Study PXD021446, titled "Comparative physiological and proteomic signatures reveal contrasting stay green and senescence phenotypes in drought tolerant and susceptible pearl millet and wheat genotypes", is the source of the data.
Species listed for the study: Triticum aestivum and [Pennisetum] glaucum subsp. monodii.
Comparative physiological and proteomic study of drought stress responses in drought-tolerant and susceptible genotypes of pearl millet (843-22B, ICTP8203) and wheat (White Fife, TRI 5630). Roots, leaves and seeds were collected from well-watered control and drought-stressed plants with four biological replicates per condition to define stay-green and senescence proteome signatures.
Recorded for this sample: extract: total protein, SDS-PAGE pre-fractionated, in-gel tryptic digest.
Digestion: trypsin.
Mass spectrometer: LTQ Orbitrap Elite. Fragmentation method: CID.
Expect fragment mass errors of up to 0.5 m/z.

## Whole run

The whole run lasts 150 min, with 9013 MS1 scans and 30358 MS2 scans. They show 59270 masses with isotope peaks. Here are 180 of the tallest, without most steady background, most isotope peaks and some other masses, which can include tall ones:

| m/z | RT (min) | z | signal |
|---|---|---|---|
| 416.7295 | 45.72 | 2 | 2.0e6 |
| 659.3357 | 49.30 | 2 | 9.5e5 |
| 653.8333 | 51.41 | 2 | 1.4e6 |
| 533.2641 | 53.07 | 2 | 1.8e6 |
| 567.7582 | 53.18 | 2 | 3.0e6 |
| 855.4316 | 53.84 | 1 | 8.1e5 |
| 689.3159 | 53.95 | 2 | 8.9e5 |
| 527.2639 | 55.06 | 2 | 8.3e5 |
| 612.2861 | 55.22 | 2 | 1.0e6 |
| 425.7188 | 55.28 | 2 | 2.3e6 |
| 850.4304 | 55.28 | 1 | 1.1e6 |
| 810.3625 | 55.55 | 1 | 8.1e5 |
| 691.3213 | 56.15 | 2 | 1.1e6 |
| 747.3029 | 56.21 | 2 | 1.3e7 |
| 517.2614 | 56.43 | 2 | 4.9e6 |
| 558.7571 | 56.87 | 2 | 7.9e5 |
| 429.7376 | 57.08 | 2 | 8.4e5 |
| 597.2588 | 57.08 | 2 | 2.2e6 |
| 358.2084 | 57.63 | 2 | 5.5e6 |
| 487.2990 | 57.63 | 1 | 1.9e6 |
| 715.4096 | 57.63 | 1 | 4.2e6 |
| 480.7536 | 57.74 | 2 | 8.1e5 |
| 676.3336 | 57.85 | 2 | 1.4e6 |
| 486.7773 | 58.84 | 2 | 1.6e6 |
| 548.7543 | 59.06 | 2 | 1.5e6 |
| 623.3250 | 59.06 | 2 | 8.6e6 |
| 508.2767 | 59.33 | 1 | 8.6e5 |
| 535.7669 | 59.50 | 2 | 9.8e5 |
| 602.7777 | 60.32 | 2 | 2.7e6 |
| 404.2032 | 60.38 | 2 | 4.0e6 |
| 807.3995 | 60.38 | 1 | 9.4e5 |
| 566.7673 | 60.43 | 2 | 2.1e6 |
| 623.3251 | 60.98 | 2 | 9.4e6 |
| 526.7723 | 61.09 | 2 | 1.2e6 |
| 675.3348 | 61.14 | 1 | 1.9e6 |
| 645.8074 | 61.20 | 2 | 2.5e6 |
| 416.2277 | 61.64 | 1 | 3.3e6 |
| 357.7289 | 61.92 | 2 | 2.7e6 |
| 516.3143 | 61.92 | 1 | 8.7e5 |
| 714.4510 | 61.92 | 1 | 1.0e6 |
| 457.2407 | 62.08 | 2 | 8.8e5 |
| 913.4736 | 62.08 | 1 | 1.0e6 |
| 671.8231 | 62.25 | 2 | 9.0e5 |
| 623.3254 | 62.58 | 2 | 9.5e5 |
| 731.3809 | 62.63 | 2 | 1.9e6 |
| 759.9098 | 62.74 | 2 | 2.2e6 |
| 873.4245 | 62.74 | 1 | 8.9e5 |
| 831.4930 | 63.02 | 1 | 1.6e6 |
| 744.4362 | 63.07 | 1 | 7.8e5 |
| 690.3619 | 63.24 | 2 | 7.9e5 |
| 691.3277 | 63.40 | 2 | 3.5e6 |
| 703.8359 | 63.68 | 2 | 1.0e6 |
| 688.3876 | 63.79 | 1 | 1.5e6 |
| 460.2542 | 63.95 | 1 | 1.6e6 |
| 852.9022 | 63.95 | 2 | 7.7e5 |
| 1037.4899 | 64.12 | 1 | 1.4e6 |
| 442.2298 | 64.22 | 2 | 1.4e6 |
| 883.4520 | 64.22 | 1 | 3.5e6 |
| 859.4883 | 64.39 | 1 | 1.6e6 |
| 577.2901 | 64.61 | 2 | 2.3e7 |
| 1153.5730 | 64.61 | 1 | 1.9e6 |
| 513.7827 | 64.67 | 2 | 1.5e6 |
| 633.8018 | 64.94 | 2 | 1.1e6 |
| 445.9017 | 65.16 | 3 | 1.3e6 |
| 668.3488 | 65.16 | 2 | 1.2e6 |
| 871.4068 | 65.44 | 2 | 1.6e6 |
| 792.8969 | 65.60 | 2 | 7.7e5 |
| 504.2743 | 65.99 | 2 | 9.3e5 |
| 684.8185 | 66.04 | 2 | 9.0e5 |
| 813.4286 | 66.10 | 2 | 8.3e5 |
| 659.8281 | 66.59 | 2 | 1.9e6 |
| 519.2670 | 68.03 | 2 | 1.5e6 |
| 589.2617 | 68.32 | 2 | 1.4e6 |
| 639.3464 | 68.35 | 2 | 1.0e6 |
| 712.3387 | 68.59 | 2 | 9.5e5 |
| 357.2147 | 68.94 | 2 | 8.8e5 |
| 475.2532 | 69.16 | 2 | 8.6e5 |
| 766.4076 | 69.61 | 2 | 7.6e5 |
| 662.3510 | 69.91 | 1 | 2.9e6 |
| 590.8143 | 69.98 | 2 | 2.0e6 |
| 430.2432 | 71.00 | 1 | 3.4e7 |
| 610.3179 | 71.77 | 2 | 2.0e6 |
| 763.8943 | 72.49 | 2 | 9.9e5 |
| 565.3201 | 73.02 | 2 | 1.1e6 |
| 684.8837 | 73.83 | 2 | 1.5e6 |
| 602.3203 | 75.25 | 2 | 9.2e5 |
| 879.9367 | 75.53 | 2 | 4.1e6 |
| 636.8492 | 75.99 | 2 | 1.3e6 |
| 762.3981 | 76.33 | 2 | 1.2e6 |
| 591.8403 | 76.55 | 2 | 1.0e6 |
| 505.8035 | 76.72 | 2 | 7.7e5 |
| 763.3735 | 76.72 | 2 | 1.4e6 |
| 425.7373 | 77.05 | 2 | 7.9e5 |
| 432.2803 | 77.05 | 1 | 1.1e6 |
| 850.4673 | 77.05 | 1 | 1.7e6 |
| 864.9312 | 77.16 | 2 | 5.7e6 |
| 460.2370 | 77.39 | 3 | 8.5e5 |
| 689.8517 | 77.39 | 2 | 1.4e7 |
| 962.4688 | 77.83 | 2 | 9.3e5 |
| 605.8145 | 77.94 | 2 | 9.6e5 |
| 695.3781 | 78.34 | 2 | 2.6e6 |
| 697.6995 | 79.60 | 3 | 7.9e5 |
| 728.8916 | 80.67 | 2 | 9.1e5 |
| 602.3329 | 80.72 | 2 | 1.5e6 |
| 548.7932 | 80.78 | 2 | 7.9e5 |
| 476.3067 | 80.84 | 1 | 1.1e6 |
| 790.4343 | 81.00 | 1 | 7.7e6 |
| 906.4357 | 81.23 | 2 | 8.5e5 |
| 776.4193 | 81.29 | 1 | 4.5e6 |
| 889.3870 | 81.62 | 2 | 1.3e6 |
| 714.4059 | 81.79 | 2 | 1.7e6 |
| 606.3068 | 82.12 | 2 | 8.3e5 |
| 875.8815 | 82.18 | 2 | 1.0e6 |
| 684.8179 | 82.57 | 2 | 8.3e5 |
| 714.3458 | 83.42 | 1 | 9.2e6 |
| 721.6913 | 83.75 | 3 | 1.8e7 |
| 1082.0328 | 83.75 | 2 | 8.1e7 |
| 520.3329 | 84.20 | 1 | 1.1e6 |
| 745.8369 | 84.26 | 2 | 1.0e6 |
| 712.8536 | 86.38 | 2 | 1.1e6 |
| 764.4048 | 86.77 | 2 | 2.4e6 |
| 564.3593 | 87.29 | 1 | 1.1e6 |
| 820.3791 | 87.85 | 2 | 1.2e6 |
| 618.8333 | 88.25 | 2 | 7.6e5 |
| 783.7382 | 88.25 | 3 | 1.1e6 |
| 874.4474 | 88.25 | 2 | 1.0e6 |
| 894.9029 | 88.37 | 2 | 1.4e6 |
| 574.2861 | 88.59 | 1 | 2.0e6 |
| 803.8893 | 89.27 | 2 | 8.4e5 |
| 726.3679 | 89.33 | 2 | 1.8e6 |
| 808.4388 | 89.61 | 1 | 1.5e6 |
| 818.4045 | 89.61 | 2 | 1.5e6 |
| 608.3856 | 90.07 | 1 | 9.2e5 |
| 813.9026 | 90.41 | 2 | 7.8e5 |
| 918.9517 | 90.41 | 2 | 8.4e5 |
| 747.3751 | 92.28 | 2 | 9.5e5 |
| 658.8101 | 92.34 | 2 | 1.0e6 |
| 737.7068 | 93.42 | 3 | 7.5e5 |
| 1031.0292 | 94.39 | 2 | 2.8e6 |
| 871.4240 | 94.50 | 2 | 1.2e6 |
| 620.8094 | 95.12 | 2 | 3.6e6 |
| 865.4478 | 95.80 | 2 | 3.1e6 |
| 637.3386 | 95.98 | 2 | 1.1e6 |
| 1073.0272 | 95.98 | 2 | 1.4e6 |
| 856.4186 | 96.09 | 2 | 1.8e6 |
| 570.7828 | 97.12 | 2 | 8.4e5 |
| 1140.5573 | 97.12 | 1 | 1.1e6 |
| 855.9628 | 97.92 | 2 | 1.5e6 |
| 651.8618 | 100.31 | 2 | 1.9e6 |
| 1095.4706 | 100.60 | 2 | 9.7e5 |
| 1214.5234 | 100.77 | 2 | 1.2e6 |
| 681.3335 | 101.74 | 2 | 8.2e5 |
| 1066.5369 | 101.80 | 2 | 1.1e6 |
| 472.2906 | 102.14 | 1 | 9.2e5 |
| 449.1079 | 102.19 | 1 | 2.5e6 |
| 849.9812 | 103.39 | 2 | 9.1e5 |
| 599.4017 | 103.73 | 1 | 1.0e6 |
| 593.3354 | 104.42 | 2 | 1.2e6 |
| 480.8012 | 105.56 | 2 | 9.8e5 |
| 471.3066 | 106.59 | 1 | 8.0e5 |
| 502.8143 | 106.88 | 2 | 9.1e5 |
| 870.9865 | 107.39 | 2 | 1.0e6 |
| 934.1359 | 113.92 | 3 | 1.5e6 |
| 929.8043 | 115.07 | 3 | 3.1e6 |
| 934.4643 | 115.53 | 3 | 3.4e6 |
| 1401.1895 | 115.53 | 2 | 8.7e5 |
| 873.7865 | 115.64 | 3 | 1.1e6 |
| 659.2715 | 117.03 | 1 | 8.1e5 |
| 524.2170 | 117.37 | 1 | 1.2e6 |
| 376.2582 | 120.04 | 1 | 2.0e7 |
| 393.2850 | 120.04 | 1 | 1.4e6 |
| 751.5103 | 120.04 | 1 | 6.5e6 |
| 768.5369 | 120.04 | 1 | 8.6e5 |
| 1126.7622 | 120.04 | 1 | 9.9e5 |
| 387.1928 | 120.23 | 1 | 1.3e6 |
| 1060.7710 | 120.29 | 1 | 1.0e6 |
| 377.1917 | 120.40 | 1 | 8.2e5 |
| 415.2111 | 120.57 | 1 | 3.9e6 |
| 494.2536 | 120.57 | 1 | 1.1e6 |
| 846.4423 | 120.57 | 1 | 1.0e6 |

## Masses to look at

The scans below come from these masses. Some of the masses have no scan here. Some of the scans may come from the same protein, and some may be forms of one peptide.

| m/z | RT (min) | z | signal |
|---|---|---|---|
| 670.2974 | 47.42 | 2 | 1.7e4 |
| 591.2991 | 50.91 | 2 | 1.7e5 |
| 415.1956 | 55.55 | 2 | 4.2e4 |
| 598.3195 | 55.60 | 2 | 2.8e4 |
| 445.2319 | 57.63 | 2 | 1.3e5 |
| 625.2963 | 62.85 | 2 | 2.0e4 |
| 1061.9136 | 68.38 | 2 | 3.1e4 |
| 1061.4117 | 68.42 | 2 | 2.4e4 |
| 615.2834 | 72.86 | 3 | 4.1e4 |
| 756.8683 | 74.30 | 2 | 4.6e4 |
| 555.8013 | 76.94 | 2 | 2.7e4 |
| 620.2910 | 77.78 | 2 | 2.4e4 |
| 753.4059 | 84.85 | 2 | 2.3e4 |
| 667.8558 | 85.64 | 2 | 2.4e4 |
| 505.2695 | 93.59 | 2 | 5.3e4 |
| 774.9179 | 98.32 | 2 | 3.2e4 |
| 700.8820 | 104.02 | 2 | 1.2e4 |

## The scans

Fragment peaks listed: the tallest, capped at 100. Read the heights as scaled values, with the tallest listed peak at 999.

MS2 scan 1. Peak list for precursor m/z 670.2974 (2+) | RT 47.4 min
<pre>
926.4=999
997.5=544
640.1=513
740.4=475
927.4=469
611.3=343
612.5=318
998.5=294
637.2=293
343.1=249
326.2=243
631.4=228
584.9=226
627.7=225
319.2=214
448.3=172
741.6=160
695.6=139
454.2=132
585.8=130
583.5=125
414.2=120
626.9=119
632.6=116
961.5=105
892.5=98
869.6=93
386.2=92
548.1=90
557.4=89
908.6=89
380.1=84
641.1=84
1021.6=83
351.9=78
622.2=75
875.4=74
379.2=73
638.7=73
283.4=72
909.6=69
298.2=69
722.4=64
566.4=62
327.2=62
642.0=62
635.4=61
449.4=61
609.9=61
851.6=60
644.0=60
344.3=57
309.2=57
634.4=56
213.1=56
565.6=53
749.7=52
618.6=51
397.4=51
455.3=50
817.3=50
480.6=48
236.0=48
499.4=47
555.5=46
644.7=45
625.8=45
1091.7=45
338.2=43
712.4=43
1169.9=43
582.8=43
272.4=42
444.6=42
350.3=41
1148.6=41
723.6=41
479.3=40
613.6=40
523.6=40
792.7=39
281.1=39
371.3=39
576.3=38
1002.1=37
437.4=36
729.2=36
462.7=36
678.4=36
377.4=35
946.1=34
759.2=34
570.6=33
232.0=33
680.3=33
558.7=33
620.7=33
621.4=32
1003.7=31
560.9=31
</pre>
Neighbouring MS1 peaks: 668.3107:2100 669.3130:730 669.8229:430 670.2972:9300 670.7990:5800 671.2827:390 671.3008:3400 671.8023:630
Fragment matches:
319.2: y3+
448.3: y4+
611.3: y5+
740.4: y6+
926.4: y8+
997.5: y9+
584.9: y10++
343.1: b3+
414.2: b4+
892.5: b8+
1021.6: b9+
722.4: y6-H2O+
326.2: b3-NH3+
454.2: b5-NH3+
875.4: b8-NH3+
386.2: a4+
449.4: y4+ isotope
455.3: b5-NH3+ isotope
927.4: y8+ isotope
998.5: y9+ isotope
What it could be:
#1 GNK(+43.01)AGEEYESGR (confidence 0.85)
Source protein: protein disulfide-isomerase (CFC21_005932, A0A024FR44, Triticum aestivum)

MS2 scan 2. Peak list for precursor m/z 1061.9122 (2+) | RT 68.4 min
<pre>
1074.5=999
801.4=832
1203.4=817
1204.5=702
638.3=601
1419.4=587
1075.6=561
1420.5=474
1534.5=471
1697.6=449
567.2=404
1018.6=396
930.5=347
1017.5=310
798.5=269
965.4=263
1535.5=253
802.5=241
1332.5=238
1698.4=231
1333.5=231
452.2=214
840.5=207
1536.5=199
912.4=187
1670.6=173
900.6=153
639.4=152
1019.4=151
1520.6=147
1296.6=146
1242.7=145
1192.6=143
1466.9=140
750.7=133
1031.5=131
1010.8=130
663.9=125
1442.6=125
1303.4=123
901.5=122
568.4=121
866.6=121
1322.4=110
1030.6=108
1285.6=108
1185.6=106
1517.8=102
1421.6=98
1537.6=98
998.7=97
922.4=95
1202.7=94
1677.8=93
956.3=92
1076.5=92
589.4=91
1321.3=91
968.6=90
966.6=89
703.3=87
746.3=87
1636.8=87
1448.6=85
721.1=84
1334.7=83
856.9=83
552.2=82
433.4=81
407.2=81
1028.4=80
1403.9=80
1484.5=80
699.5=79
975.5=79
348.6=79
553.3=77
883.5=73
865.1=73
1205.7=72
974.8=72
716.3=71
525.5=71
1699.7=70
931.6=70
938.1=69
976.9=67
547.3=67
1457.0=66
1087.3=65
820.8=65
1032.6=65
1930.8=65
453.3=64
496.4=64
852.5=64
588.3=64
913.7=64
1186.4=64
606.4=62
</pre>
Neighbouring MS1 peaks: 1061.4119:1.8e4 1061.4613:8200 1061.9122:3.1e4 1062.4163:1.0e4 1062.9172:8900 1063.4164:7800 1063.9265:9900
Fragment matches:
452.2: y3+
567.2: y4+
638.3: y5+
801.4: y6+
930.5: y7+
1017.5: y8+
1074.5: y9+
1203.4: y10+
1332.5: y11+
1419.4: y12+
1534.5: y13+
1697.6: y14+
588.3: b5+
703.3: b6+
1192.6: b11+
1321.3: b12+
1484.5: b13+
1670.6: b15+
912.4: y7-H2O+
1186.4: y10-NH3+
407.2: b4-H2O+
1087.3: b10-H2O+
1303.4: b12-H2O+
453.3: y3+ isotope
639.4: y5+ isotope
802.5: y6+ isotope
931.6: y7+ isotope
1075.6: y9+ isotope
1204.5: y10+ isotope
1333.5: y11+ isotope
1420.5: y12+ isotope
1535.5: y13+ isotope
What it could be:
#1 SSSYYDSEEGSEYADNYR via the M+1 peak (confidence 0.99)
Source protein: Uncharacterized protein (LOC123097680, A0A3B6JL34, Triticum aestivum)

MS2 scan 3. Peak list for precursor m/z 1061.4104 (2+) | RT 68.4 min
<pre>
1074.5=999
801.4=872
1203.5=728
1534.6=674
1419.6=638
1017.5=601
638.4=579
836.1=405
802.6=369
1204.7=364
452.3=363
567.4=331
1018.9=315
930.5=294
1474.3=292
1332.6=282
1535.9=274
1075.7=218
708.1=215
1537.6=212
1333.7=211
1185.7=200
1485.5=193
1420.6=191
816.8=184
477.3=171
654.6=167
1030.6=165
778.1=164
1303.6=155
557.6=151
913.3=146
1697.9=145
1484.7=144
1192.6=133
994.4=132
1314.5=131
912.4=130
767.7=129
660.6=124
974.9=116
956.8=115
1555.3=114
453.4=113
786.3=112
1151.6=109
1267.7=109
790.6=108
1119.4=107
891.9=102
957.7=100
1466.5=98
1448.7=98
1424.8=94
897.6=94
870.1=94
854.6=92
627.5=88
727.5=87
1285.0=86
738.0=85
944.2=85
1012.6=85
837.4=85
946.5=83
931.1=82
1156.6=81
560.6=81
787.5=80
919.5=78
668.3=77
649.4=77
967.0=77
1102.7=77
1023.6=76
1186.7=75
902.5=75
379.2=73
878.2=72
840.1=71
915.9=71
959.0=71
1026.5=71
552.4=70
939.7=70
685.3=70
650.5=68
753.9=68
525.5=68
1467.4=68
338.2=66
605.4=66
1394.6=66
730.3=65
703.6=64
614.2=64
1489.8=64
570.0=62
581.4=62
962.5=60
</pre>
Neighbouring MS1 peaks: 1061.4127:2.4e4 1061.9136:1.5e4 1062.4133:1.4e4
Fragment matches:
338.2: y2+
452.3: y3+
567.4: y4+
638.4: y5+
801.4: y6+
930.5: y7+
1017.5: y8+
1074.5: y9+
1203.5: y10+
1332.6: y11+
1419.6: y12+
1534.6: y13+
1697.9: y14+
931.1: y15++
919.5: b8+
1192.6: b11+
1484.7: b13+
912.4: y7-H2O+
685.3: b6-H2O+
1303.6: b12-H2O+
1537.6: b14-H2O+
453.4: y3+ isotope
802.6: y6+ isotope
1075.7: y9+ isotope
1333.7: y11+ isotope
1420.6: y12+ isotope
What it could be:
#1 SSSYYDSEEGSEYADNYR (confidence 0.99)
Source protein: Uncharacterized protein (LOC123097680, A0A3B6JL34, Triticum aestivum)

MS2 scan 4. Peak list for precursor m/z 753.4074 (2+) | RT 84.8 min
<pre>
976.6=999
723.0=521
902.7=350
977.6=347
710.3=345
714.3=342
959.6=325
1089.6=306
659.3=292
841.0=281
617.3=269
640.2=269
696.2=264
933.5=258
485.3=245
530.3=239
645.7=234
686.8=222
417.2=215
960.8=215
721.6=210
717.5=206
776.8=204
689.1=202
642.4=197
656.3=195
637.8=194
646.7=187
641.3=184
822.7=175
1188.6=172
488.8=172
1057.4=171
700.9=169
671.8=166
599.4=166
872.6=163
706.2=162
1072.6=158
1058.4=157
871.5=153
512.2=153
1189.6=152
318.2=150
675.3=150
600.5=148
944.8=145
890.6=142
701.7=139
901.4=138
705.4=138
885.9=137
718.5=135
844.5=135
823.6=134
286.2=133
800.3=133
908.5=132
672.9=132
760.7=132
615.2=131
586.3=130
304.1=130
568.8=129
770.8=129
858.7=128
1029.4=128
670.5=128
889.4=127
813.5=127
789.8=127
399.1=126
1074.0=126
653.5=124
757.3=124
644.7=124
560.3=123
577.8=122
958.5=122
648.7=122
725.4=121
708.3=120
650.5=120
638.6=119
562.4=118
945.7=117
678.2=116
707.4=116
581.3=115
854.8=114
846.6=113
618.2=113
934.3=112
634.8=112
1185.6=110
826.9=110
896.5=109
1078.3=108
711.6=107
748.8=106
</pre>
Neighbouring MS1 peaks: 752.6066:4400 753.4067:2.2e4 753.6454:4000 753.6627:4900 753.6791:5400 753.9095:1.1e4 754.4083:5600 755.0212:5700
Fragment matches:
318.2: y2+
976.6: y8+
1089.6: y9+
710.3: y12++
304.1: b3+
417.2: b4+
530.3: b5+
617.3: b6+
1188.6: b11+
642.4: y5-NH3+
871.5: y7-H2O+
958.5: y8-H2O+
1072.6: y9-NH3+
286.2: b3-H2O+
399.1: b4-H2O+
659.3: y5+ or y11++
618.2: b6+ isotope
977.6: y8+ isotope
1189.6: b11+ isotope
What it could be:
#1 STDLLSETDLIK(+43.01)K (confidence 0.85)
#2 STDLLSETDLIKK(+43.01) (confidence 0.05)
Positional isomers that this scan does not fully resolve.
Source protein: PWWP domain-containing protein (LOC123182293, A0A3B5ZX20, Triticum aestivum)

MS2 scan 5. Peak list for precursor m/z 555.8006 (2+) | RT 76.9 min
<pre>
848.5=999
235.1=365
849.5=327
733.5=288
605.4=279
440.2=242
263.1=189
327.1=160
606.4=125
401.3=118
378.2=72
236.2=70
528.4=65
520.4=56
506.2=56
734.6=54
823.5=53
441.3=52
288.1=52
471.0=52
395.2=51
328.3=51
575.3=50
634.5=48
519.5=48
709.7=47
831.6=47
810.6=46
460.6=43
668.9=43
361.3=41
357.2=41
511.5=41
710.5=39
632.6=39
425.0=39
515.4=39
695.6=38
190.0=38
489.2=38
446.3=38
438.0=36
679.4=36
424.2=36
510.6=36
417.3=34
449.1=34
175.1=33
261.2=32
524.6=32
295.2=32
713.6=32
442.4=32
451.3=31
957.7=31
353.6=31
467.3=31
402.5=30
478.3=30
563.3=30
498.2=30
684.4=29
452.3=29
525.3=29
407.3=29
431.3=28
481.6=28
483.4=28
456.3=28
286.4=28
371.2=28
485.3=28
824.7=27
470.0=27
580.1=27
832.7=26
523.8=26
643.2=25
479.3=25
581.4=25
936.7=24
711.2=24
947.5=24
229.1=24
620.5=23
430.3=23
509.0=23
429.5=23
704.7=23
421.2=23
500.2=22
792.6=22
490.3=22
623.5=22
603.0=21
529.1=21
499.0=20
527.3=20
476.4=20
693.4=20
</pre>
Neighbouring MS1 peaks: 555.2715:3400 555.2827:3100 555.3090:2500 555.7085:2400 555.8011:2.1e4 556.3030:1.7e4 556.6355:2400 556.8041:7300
Fragment matches:
175.1: y1+
401.3: y3+
605.4: y5+
733.5: y6+
848.5: y7+
947.5: y8+
263.1: b2+
378.2: b3+
563.3: b5+
823.5: b7+
936.7: b8+
489.2: b4-NH3+
693.4: b6-NH3+
235.1: a2+
606.4: y5+ isotope
734.6: y6+ isotope
824.7: b7+ isotope
849.5: y7+ isotope
What it could be:
#1 YVDQGFILR (confidence 0.99)
Source protein: Serine/threonine protein phosphatase 2A regulatory subunit (CFC21_103197, A0A9R1M772, Triticum aestivum)

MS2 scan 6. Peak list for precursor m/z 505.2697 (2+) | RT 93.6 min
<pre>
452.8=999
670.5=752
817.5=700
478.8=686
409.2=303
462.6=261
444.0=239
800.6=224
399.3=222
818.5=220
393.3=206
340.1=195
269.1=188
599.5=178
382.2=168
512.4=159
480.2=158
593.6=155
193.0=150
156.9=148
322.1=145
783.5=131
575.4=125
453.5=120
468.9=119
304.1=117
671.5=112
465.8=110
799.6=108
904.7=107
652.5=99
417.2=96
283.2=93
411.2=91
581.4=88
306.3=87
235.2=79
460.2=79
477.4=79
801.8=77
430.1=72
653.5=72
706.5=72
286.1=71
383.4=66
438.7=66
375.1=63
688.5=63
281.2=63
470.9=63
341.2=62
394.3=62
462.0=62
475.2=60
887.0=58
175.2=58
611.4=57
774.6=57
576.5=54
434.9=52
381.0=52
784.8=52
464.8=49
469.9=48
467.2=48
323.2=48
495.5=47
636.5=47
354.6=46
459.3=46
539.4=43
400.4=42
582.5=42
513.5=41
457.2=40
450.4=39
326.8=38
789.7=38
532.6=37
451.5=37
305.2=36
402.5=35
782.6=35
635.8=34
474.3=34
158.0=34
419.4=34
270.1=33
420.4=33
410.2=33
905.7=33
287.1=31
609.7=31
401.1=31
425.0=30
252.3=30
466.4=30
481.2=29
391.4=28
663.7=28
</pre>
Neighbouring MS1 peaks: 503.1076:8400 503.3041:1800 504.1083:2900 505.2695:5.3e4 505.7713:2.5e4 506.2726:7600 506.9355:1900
Fragment matches:
193.0: y2+
340.1: y3+
411.2: y4+
611.4: y6+
286.1: b2+
399.3: b3+
512.4: b4+
599.5: b5+
670.5: b6+
817.5: b7+
409.2: b7++
904.7: b8+
452.8: b8++
322.1: y3-H2O+
393.3: y4-H2O+
480.2: y5-H2O+
706.5: y7-H2O+
269.1: b2-NH3+
382.2: b3-NH3+
581.4: b5-H2O+
652.5: b6-H2O+
799.6: b7-H2O+
800.6: b7-NH3+
394.3: y4-H2O+ isotope
400.4: b3+ isotope
481.2: y5-H2O+ isotope
513.5: b4+ isotope
671.5: b6+ isotope
801.8: b7-NH3+ isotope
818.5: b7+ isotope
905.7: b8+ isotope
What it could be:
#1 K(+43.01)NILSAFSS (confidence 0.75)
#2 (+43.01)-KNILSAFSS (confidence 0.15)
Positional isomers that this scan does not fully resolve.
Source protein: protein disulfide-isomerase (CFC21_005932, A0A024FR44, Triticum aestivum)

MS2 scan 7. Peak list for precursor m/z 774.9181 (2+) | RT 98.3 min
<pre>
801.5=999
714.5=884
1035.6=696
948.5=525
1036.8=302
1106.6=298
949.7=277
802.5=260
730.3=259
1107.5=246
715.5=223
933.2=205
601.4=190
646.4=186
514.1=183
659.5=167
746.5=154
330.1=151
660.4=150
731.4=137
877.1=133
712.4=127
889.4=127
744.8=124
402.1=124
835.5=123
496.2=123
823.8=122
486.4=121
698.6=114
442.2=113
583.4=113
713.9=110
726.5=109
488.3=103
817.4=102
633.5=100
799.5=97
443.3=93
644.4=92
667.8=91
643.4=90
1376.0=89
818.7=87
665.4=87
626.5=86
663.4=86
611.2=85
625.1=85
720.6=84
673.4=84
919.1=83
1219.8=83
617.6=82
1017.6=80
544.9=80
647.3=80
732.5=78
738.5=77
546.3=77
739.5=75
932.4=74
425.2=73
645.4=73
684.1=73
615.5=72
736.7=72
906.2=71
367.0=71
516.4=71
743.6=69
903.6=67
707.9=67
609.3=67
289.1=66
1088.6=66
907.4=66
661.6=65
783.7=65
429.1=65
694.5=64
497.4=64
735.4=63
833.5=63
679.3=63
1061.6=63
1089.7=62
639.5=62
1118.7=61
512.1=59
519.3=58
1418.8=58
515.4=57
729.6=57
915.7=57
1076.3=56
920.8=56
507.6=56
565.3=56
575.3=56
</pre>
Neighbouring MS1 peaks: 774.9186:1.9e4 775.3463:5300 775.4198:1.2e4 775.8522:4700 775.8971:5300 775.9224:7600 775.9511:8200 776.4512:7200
Fragment matches:
488.3: y4+
714.5: y6+
801.5: y7+
948.5: y8+
1035.6: y9+
1106.6: y10+
1219.8: y11+
330.1: b3+
443.3: b4+
601.4: b6+
835.5: b8+
1061.6: b10+
1017.6: y9-H2O+
1088.6: y10-H2O+
425.2: b4-H2O+
496.2: b5-H2O+
583.4: b6-H2O+
730.3: b7-H2O+
817.4: b8-H2O+
486.4: a5+
715.5: y6+ isotope
731.4: b7-H2O+ isotope
802.5: y7+ isotope
949.7: y8+ isotope
1036.8: y9+ isotope
1107.5: y10+ isotope
What it could be:
#1 SEILASFSPESLLR (confidence 0.99)
Source protein: PWWP domain-containing protein (LOC123182293, A0A3B5ZX20, Triticum aestivum)

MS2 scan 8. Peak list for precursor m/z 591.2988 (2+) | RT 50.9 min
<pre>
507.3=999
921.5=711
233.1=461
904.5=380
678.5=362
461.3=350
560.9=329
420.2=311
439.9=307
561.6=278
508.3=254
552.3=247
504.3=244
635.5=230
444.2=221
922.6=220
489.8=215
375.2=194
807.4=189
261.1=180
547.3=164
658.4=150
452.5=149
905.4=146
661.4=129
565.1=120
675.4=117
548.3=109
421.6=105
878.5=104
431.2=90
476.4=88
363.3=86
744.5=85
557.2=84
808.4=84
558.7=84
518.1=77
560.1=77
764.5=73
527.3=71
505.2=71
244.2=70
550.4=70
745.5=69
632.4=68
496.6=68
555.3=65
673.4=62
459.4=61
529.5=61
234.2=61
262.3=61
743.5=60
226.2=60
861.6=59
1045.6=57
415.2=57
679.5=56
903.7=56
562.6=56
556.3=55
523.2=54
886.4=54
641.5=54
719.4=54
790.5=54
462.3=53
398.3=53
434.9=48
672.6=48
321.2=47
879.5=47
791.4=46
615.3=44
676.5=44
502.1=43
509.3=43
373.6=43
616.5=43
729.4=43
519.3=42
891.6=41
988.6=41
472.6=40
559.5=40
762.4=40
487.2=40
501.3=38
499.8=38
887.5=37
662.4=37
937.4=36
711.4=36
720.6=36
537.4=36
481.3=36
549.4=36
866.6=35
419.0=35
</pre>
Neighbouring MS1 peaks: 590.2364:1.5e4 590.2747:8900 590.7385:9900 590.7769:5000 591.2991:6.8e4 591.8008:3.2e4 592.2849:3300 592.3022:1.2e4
Fragment matches:
363.3: y3+
420.2: y4+
507.3: y5+
678.5: y6+
807.4: y7+
921.5: y8+
461.3: y8++
261.1: b2+
375.2: b3+
504.3: b4+
675.4: b5+
762.4: b6+
661.4: y6-NH3+
487.2: b4-NH3+
658.4: b5-NH3+
744.5: b6-H2O+
233.1: a2+
476.4: a4+
505.2: b4+ isotope
508.3: y5+ isotope
662.4: y6-NH3+ isotope
676.5: b5+ isotope
679.5: y6+ isotope
808.4: y7+ isotope
922.6: y8+ isotope
What it could be:
#1 FINEK(+43.01)SGTSR (confidence 0.90)
Source protein: protein disulfide-isomerase (CFC21_005932, A0A024FR44, Triticum aestivum)

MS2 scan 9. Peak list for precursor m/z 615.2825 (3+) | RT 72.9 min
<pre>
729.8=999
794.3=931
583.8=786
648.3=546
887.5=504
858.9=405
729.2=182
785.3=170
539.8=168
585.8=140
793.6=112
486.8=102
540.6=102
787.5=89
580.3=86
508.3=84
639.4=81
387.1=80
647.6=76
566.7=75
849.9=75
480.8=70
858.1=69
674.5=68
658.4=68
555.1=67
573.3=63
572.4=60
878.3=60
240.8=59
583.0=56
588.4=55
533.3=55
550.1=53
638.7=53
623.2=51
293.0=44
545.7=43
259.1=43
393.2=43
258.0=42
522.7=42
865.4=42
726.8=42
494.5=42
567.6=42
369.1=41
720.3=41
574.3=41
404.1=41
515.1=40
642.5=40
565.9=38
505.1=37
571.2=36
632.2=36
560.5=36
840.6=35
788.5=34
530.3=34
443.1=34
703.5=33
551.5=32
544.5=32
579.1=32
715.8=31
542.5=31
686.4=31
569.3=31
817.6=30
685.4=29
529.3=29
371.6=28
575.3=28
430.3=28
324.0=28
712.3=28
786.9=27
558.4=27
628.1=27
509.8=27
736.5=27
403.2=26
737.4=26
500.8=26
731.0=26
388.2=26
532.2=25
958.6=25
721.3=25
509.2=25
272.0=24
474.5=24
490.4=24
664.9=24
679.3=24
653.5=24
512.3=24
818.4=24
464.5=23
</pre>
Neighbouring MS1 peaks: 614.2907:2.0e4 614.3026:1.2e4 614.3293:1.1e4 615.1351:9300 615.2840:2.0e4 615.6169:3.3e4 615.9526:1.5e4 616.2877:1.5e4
Fragment matches:
393.2: y3+
508.3: y4+
623.2: y5+
736.5: y6+
865.4: y7+
539.8: y9++
583.8: y10++
648.3: y11++
729.8: y12++
486.8: y12+++
794.3: y13++
858.9: y14++
258.0: b3+
387.1: b4+
550.1: b5+
679.3: b6+
585.8: y15-H2O+++
785.3: y13-H2O++ or y13-NH3++
388.2: b4+ isotope
509.2: y4+ isotope
What it could be:
#1 AGEEYESGRELDDFVK (confidence 0.99)
Source protein: protein disulfide-isomerase (CFC21_005932, A0A024FR44, Triticum aestivum)

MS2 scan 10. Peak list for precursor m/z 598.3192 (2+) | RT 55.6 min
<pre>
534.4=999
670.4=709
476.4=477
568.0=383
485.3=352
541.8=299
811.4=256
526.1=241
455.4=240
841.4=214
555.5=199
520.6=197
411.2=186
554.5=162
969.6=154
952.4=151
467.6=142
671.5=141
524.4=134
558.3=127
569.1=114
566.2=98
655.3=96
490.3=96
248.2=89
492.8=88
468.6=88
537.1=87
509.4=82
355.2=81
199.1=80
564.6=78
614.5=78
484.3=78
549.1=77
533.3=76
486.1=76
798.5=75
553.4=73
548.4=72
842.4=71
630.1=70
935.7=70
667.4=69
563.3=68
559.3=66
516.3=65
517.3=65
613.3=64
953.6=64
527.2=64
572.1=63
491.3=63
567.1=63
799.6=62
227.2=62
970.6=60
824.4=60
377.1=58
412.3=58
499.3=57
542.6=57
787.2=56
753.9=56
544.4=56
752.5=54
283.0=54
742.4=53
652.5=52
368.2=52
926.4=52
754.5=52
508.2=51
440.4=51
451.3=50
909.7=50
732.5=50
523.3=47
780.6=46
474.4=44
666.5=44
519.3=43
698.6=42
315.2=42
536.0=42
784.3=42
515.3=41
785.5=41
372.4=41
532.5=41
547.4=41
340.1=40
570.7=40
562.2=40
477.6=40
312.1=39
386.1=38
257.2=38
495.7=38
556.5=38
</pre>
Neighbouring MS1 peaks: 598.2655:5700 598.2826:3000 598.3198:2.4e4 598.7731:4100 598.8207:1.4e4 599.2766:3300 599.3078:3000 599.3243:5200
Fragment matches:
248.2: y2+
411.2: y3+
613.3: y5+
670.4: y6+
841.4: y7+
969.6: y8+
485.3: y8++
541.8: y9++
227.2: b2+
355.2: b3+
824.4: y7-NH3+
952.4: y8-NH3+
476.4: y8-H2O++
509.4: b4-NH3+
199.1: a2+
526.1: y4+ or b4+
412.3: y3+ isotope
671.5: y6+ isotope
842.4: y7+ isotope
953.6: y8-NH3+ isotope
970.6: y8+ isotope
What it could be:
#1 ILQK(+43.01)GSDYTK (confidence 0.90)
Source protein: protein disulfide-isomerase (CFC21_005932, A0A024FR44, Triticum aestivum)

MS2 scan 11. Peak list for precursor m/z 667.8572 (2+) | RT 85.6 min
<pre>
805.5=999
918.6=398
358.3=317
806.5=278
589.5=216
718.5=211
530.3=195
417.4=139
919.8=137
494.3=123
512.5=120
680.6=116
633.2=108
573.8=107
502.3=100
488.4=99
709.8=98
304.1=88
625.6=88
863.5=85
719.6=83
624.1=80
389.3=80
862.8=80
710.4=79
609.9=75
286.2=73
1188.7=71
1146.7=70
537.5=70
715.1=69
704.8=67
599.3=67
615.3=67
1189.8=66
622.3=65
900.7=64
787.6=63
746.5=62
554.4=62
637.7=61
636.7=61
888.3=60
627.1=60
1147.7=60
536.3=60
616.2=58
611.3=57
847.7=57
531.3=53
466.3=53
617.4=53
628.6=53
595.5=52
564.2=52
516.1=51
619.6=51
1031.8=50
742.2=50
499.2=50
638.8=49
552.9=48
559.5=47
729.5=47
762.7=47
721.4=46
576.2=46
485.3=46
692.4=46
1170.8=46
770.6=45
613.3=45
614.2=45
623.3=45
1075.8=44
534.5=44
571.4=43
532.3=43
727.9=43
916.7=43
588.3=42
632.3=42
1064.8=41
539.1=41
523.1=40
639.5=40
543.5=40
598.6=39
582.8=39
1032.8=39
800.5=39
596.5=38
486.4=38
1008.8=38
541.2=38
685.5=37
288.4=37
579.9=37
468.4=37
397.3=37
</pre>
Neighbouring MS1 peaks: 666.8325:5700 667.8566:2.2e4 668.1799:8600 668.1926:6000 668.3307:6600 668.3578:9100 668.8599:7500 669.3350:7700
Compared with scan 4, the neutral mass is about 171.10 Da lighter. Shared peaks include scan 4's b3+, b4+, b5+, b6+ and b11+. Shifted by that mass: scan 4's y8+ to 805.5 (y7+ here), y9+ to 918.6 (y8+ here).
Fragment matches:
488.4: y4+
589.5: y5+
718.5: y6+
805.5: y7+
918.6: y8+
1146.7: y10+
573.8: y10++
304.1: b3+
417.4: b4+
530.3: b5+
617.4: b6+
746.5: b7+
1188.7: b11+
571.4: y5-H2O+
787.6: y7-H2O+
900.7: y8-H2O+
286.2: b3-H2O+
512.5: b5-H2O+
599.3: b6-H2O+
389.3: a4+
502.3: a5+
531.3: b5+ isotope
719.6: y6+ isotope
806.5: y7+ isotope
919.8: y8+ isotope
1147.7: y10+ isotope
1189.8: b11+ isotope
What it could be:
#1 STDLLSETDLIK (confidence 0.99)
Source protein: PWWP domain-containing protein (LOC123182293, A0A3B5ZX20, Triticum aestivum)

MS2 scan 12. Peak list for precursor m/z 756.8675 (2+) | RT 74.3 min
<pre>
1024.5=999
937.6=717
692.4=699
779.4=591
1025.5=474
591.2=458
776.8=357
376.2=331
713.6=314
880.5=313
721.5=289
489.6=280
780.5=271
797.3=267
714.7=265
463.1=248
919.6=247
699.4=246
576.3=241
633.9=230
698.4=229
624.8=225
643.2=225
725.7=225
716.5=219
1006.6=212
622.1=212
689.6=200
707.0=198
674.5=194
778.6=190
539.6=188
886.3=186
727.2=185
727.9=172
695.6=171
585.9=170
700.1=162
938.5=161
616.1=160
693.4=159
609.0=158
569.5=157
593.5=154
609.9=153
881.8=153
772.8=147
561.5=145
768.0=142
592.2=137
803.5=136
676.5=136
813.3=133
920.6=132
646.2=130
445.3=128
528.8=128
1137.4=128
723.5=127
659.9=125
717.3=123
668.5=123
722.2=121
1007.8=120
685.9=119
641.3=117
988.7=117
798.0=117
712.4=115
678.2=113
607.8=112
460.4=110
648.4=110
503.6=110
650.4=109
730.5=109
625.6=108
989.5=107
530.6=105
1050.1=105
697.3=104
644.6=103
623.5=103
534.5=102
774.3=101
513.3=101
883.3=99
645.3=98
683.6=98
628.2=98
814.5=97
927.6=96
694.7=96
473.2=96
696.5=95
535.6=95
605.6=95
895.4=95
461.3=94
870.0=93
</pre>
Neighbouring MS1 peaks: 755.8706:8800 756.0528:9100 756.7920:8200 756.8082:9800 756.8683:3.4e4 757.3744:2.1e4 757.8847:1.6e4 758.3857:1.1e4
Fragment matches:
463.1: y4+
534.5: y5+
591.2: y6+
692.4: y7+
779.4: y8+
880.5: y9+
937.6: y10+
1024.5: y11+
576.3: b5+
716.5: b7-H2O+
376.2: y3+ or b3+
592.2: y6+ isotope
693.4: y7+ isotope
717.3: b7-H2O+ isotope
780.5: y8+ isotope
938.5: y10+ isotope
1025.5: y11+ isotope
What it could be:
#1 LDFLSGTSTGASNSR (confidence 0.99)
Source protein: Cytochrome b561 and DOMON domain-containing protein (LOC123084963, A0A3B6HQ27, Triticum aestivum)

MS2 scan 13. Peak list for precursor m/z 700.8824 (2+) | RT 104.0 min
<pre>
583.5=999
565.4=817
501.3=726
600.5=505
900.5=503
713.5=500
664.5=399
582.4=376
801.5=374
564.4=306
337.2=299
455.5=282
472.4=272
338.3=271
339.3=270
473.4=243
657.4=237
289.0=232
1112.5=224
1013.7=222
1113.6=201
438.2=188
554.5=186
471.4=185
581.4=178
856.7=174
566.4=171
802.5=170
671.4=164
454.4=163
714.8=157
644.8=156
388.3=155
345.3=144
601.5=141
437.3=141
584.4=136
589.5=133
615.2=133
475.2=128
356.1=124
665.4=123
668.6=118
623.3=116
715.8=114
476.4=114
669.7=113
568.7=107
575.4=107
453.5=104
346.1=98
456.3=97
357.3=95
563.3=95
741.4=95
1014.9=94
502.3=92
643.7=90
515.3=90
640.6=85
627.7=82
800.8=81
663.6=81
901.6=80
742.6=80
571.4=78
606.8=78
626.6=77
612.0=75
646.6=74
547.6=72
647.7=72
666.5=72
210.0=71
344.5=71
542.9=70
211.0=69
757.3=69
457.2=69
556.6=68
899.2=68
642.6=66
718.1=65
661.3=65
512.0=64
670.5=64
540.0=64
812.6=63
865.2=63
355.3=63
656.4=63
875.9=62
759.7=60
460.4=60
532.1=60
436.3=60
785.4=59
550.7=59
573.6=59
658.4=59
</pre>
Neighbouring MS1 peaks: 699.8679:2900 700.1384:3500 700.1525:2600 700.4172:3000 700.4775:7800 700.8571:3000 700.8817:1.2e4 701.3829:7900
Fragment matches:
388.3: y3+
501.3: y4+
600.5: y5+
713.5: y6+
812.6: y7+
475.2: b4+
801.5: b7+
900.5: b8+
1013.7: b9+
1112.5: b10+
582.4: y5-H2O+
583.5: y5-NH3+
571.4: b5-H2O+
671.4: b6-NH3+
502.3: y4+ isotope
584.4: y5-NH3+ isotope
601.5: y5+ isotope
802.5: b7+ isotope
901.6: b8+ isotope
1014.9: b9+ isotope
What it could be:
#1 (+42.01)-ATMENVIVLVNR (confidence 0.99)
Source protein: Dynamin-related protein 1E (CFC21_006980, A0A9R1DD07, Triticum aestivum)

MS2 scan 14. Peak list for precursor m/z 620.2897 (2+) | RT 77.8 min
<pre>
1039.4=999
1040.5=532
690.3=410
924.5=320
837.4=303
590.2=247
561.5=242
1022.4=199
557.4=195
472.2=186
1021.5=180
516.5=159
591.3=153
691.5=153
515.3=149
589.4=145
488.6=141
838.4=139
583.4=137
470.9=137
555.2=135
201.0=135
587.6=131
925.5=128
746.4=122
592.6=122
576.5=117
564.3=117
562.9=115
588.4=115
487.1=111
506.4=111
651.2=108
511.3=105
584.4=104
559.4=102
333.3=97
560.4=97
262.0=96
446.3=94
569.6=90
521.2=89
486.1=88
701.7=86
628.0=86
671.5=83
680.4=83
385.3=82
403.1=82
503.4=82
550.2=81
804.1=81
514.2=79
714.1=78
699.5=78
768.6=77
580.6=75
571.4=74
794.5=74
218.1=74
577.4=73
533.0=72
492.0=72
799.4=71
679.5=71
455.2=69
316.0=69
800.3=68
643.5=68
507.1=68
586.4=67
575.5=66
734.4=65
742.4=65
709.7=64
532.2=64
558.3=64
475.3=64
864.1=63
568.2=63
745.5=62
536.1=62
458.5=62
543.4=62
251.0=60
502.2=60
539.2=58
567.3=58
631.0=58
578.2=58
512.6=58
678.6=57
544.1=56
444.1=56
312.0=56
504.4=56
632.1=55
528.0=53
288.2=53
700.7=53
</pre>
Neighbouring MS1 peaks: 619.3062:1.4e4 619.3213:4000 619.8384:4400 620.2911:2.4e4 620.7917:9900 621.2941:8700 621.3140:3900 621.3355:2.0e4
Fragment matches:
218.1: y2+
333.3: y3+
446.3: y4+
690.3: y6+
837.4: y7+
924.5: y8+
1039.4: y9+
403.1: b4+
550.2: b5+
794.5: b7+
1022.4: b9+
1021.5: y9-H2O+
385.3: b4-H2O+
532.2: b5-H2O+
288.2: a3+
691.5: y6+ isotope
838.4: y7+ isotope
925.5: y8+ isotope
1040.5: y9+ isotope
What it could be:
#1 SLDSFEDLDAK (confidence 0.99)
Source protein: PWWP domain-containing protein (LOC123182293, A0A3B5ZX20, Triticum aestivum)

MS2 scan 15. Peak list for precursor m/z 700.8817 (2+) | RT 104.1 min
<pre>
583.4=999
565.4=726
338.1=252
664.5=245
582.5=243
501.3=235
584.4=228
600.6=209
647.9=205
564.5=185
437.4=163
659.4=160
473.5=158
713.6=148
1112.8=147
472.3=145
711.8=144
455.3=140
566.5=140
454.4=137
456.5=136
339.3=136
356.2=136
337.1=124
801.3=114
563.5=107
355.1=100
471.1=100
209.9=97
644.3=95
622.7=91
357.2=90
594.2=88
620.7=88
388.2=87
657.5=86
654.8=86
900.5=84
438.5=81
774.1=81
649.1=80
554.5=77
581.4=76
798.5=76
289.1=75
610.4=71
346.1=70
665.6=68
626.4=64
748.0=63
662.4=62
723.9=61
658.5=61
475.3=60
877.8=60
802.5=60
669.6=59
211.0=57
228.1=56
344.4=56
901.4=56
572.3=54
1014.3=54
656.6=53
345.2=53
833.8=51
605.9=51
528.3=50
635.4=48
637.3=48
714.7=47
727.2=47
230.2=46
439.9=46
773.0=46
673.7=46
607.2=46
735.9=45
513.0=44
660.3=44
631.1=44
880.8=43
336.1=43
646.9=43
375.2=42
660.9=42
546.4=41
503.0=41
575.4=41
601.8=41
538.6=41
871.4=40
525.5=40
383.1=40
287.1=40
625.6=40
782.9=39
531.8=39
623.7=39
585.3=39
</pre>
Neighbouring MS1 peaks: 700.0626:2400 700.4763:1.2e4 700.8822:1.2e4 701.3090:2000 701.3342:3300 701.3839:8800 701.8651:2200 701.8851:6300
The same precursor as scan 13 and at about the same time. The peaks in common include that scan's b4+, b7+, b8+, b10+, y3+, y4+, y5+ and y6+.
Fragment matches:
388.2: y3+
501.3: y4+
600.6: y5+
713.6: y6+
594.2: y10++
346.1: b3+
475.3: b4+
801.3: b7+
900.5: b8+
1112.8: b10+
582.5: y5-H2O+
583.4: y5-NH3+
572.3: b5-NH3+
584.4: y5-NH3+ isotope
601.8: y5+ isotope
714.7: y6+ isotope
802.5: b7+ isotope
901.4: b8+ isotope
What it could be:
#1 (+42.01)-ATMENVIVLVNR (confidence 0.99)
Source protein: Dynamin-related protein 1E (CFC21_006980, A0A9R1DD07, Triticum aestivum)

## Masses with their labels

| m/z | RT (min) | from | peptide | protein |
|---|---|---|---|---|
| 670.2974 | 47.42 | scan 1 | GNK(+43.01)AGEEYESGR | protein disulfide-isomerase (A0A024FR44) |
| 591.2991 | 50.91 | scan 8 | FINEK(+43.01)SGTSR | protein disulfide-isomerase (A0A024FR44) |
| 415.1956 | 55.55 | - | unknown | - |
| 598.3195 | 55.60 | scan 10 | ILQK(+43.01)GSDYTK | protein disulfide-isomerase (A0A024FR44) |
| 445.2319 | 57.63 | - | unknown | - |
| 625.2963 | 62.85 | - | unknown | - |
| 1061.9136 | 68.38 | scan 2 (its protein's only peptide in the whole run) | SSSYYDSEEGSEYADNYR via the M+1 peak | Uncharacterized protein (A0A3B6JL34) (rests on one peptide) |
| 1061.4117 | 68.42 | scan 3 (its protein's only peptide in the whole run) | SSSYYDSEEGSEYADNYR | Uncharacterized protein (A0A3B6JL34) (rests on one peptide) |
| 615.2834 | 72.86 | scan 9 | AGEEYESGRELDDFVK | protein disulfide-isomerase (A0A024FR44) |
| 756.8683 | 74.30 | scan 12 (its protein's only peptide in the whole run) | LDFLSGTSTGASNSR | Cytochrome b561 and DOMON domain-containing protein (A0A3B6HQ27) (rests on one peptide) |
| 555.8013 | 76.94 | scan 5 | YVDQGFILR | Serine/threonine protein phosphatase 2A regulatory subunit (A0A9R1M772) |
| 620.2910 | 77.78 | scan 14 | SLDSFEDLDAK | PWWP domain-containing protein (A0A3B5ZX20) |
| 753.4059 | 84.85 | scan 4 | STDLLSETDLIK(+43.01)K (site uncertain) | PWWP domain-containing protein (A0A3B5ZX20) |
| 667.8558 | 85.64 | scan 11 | STDLLSETDLIK | PWWP domain-containing protein (A0A3B5ZX20) |
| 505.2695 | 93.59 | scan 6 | K(+43.01)NILSAFSS (site uncertain) | protein disulfide-isomerase (A0A024FR44) |
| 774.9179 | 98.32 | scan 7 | SEILASFSPESLLR | PWWP domain-containing protein (A0A3B5ZX20) |
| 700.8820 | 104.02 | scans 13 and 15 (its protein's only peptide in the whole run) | (+42.01)-ATMENVIVLVNR | Dynamin-related protein 1E (A0A9R1DD07) (rests on one peptide) |

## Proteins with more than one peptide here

- Scans 1, 6, 8, 9 and 10: 5 peptides of protein disulfide-isomerase (CFC21_005932, A0A024FR44, Triticum aestivum). These scans cover residues 233-261, 324-333 and 359-367 of its 367 residues.
- Scans 4, 7, 11 and 14: 4 peptides of PWWP domain-containing protein (LOC123182293, A0A3B5ZX20, Triticum aestivum). These scans cover residues 334-347, 465-475 and 716-728 of its 1203 residues.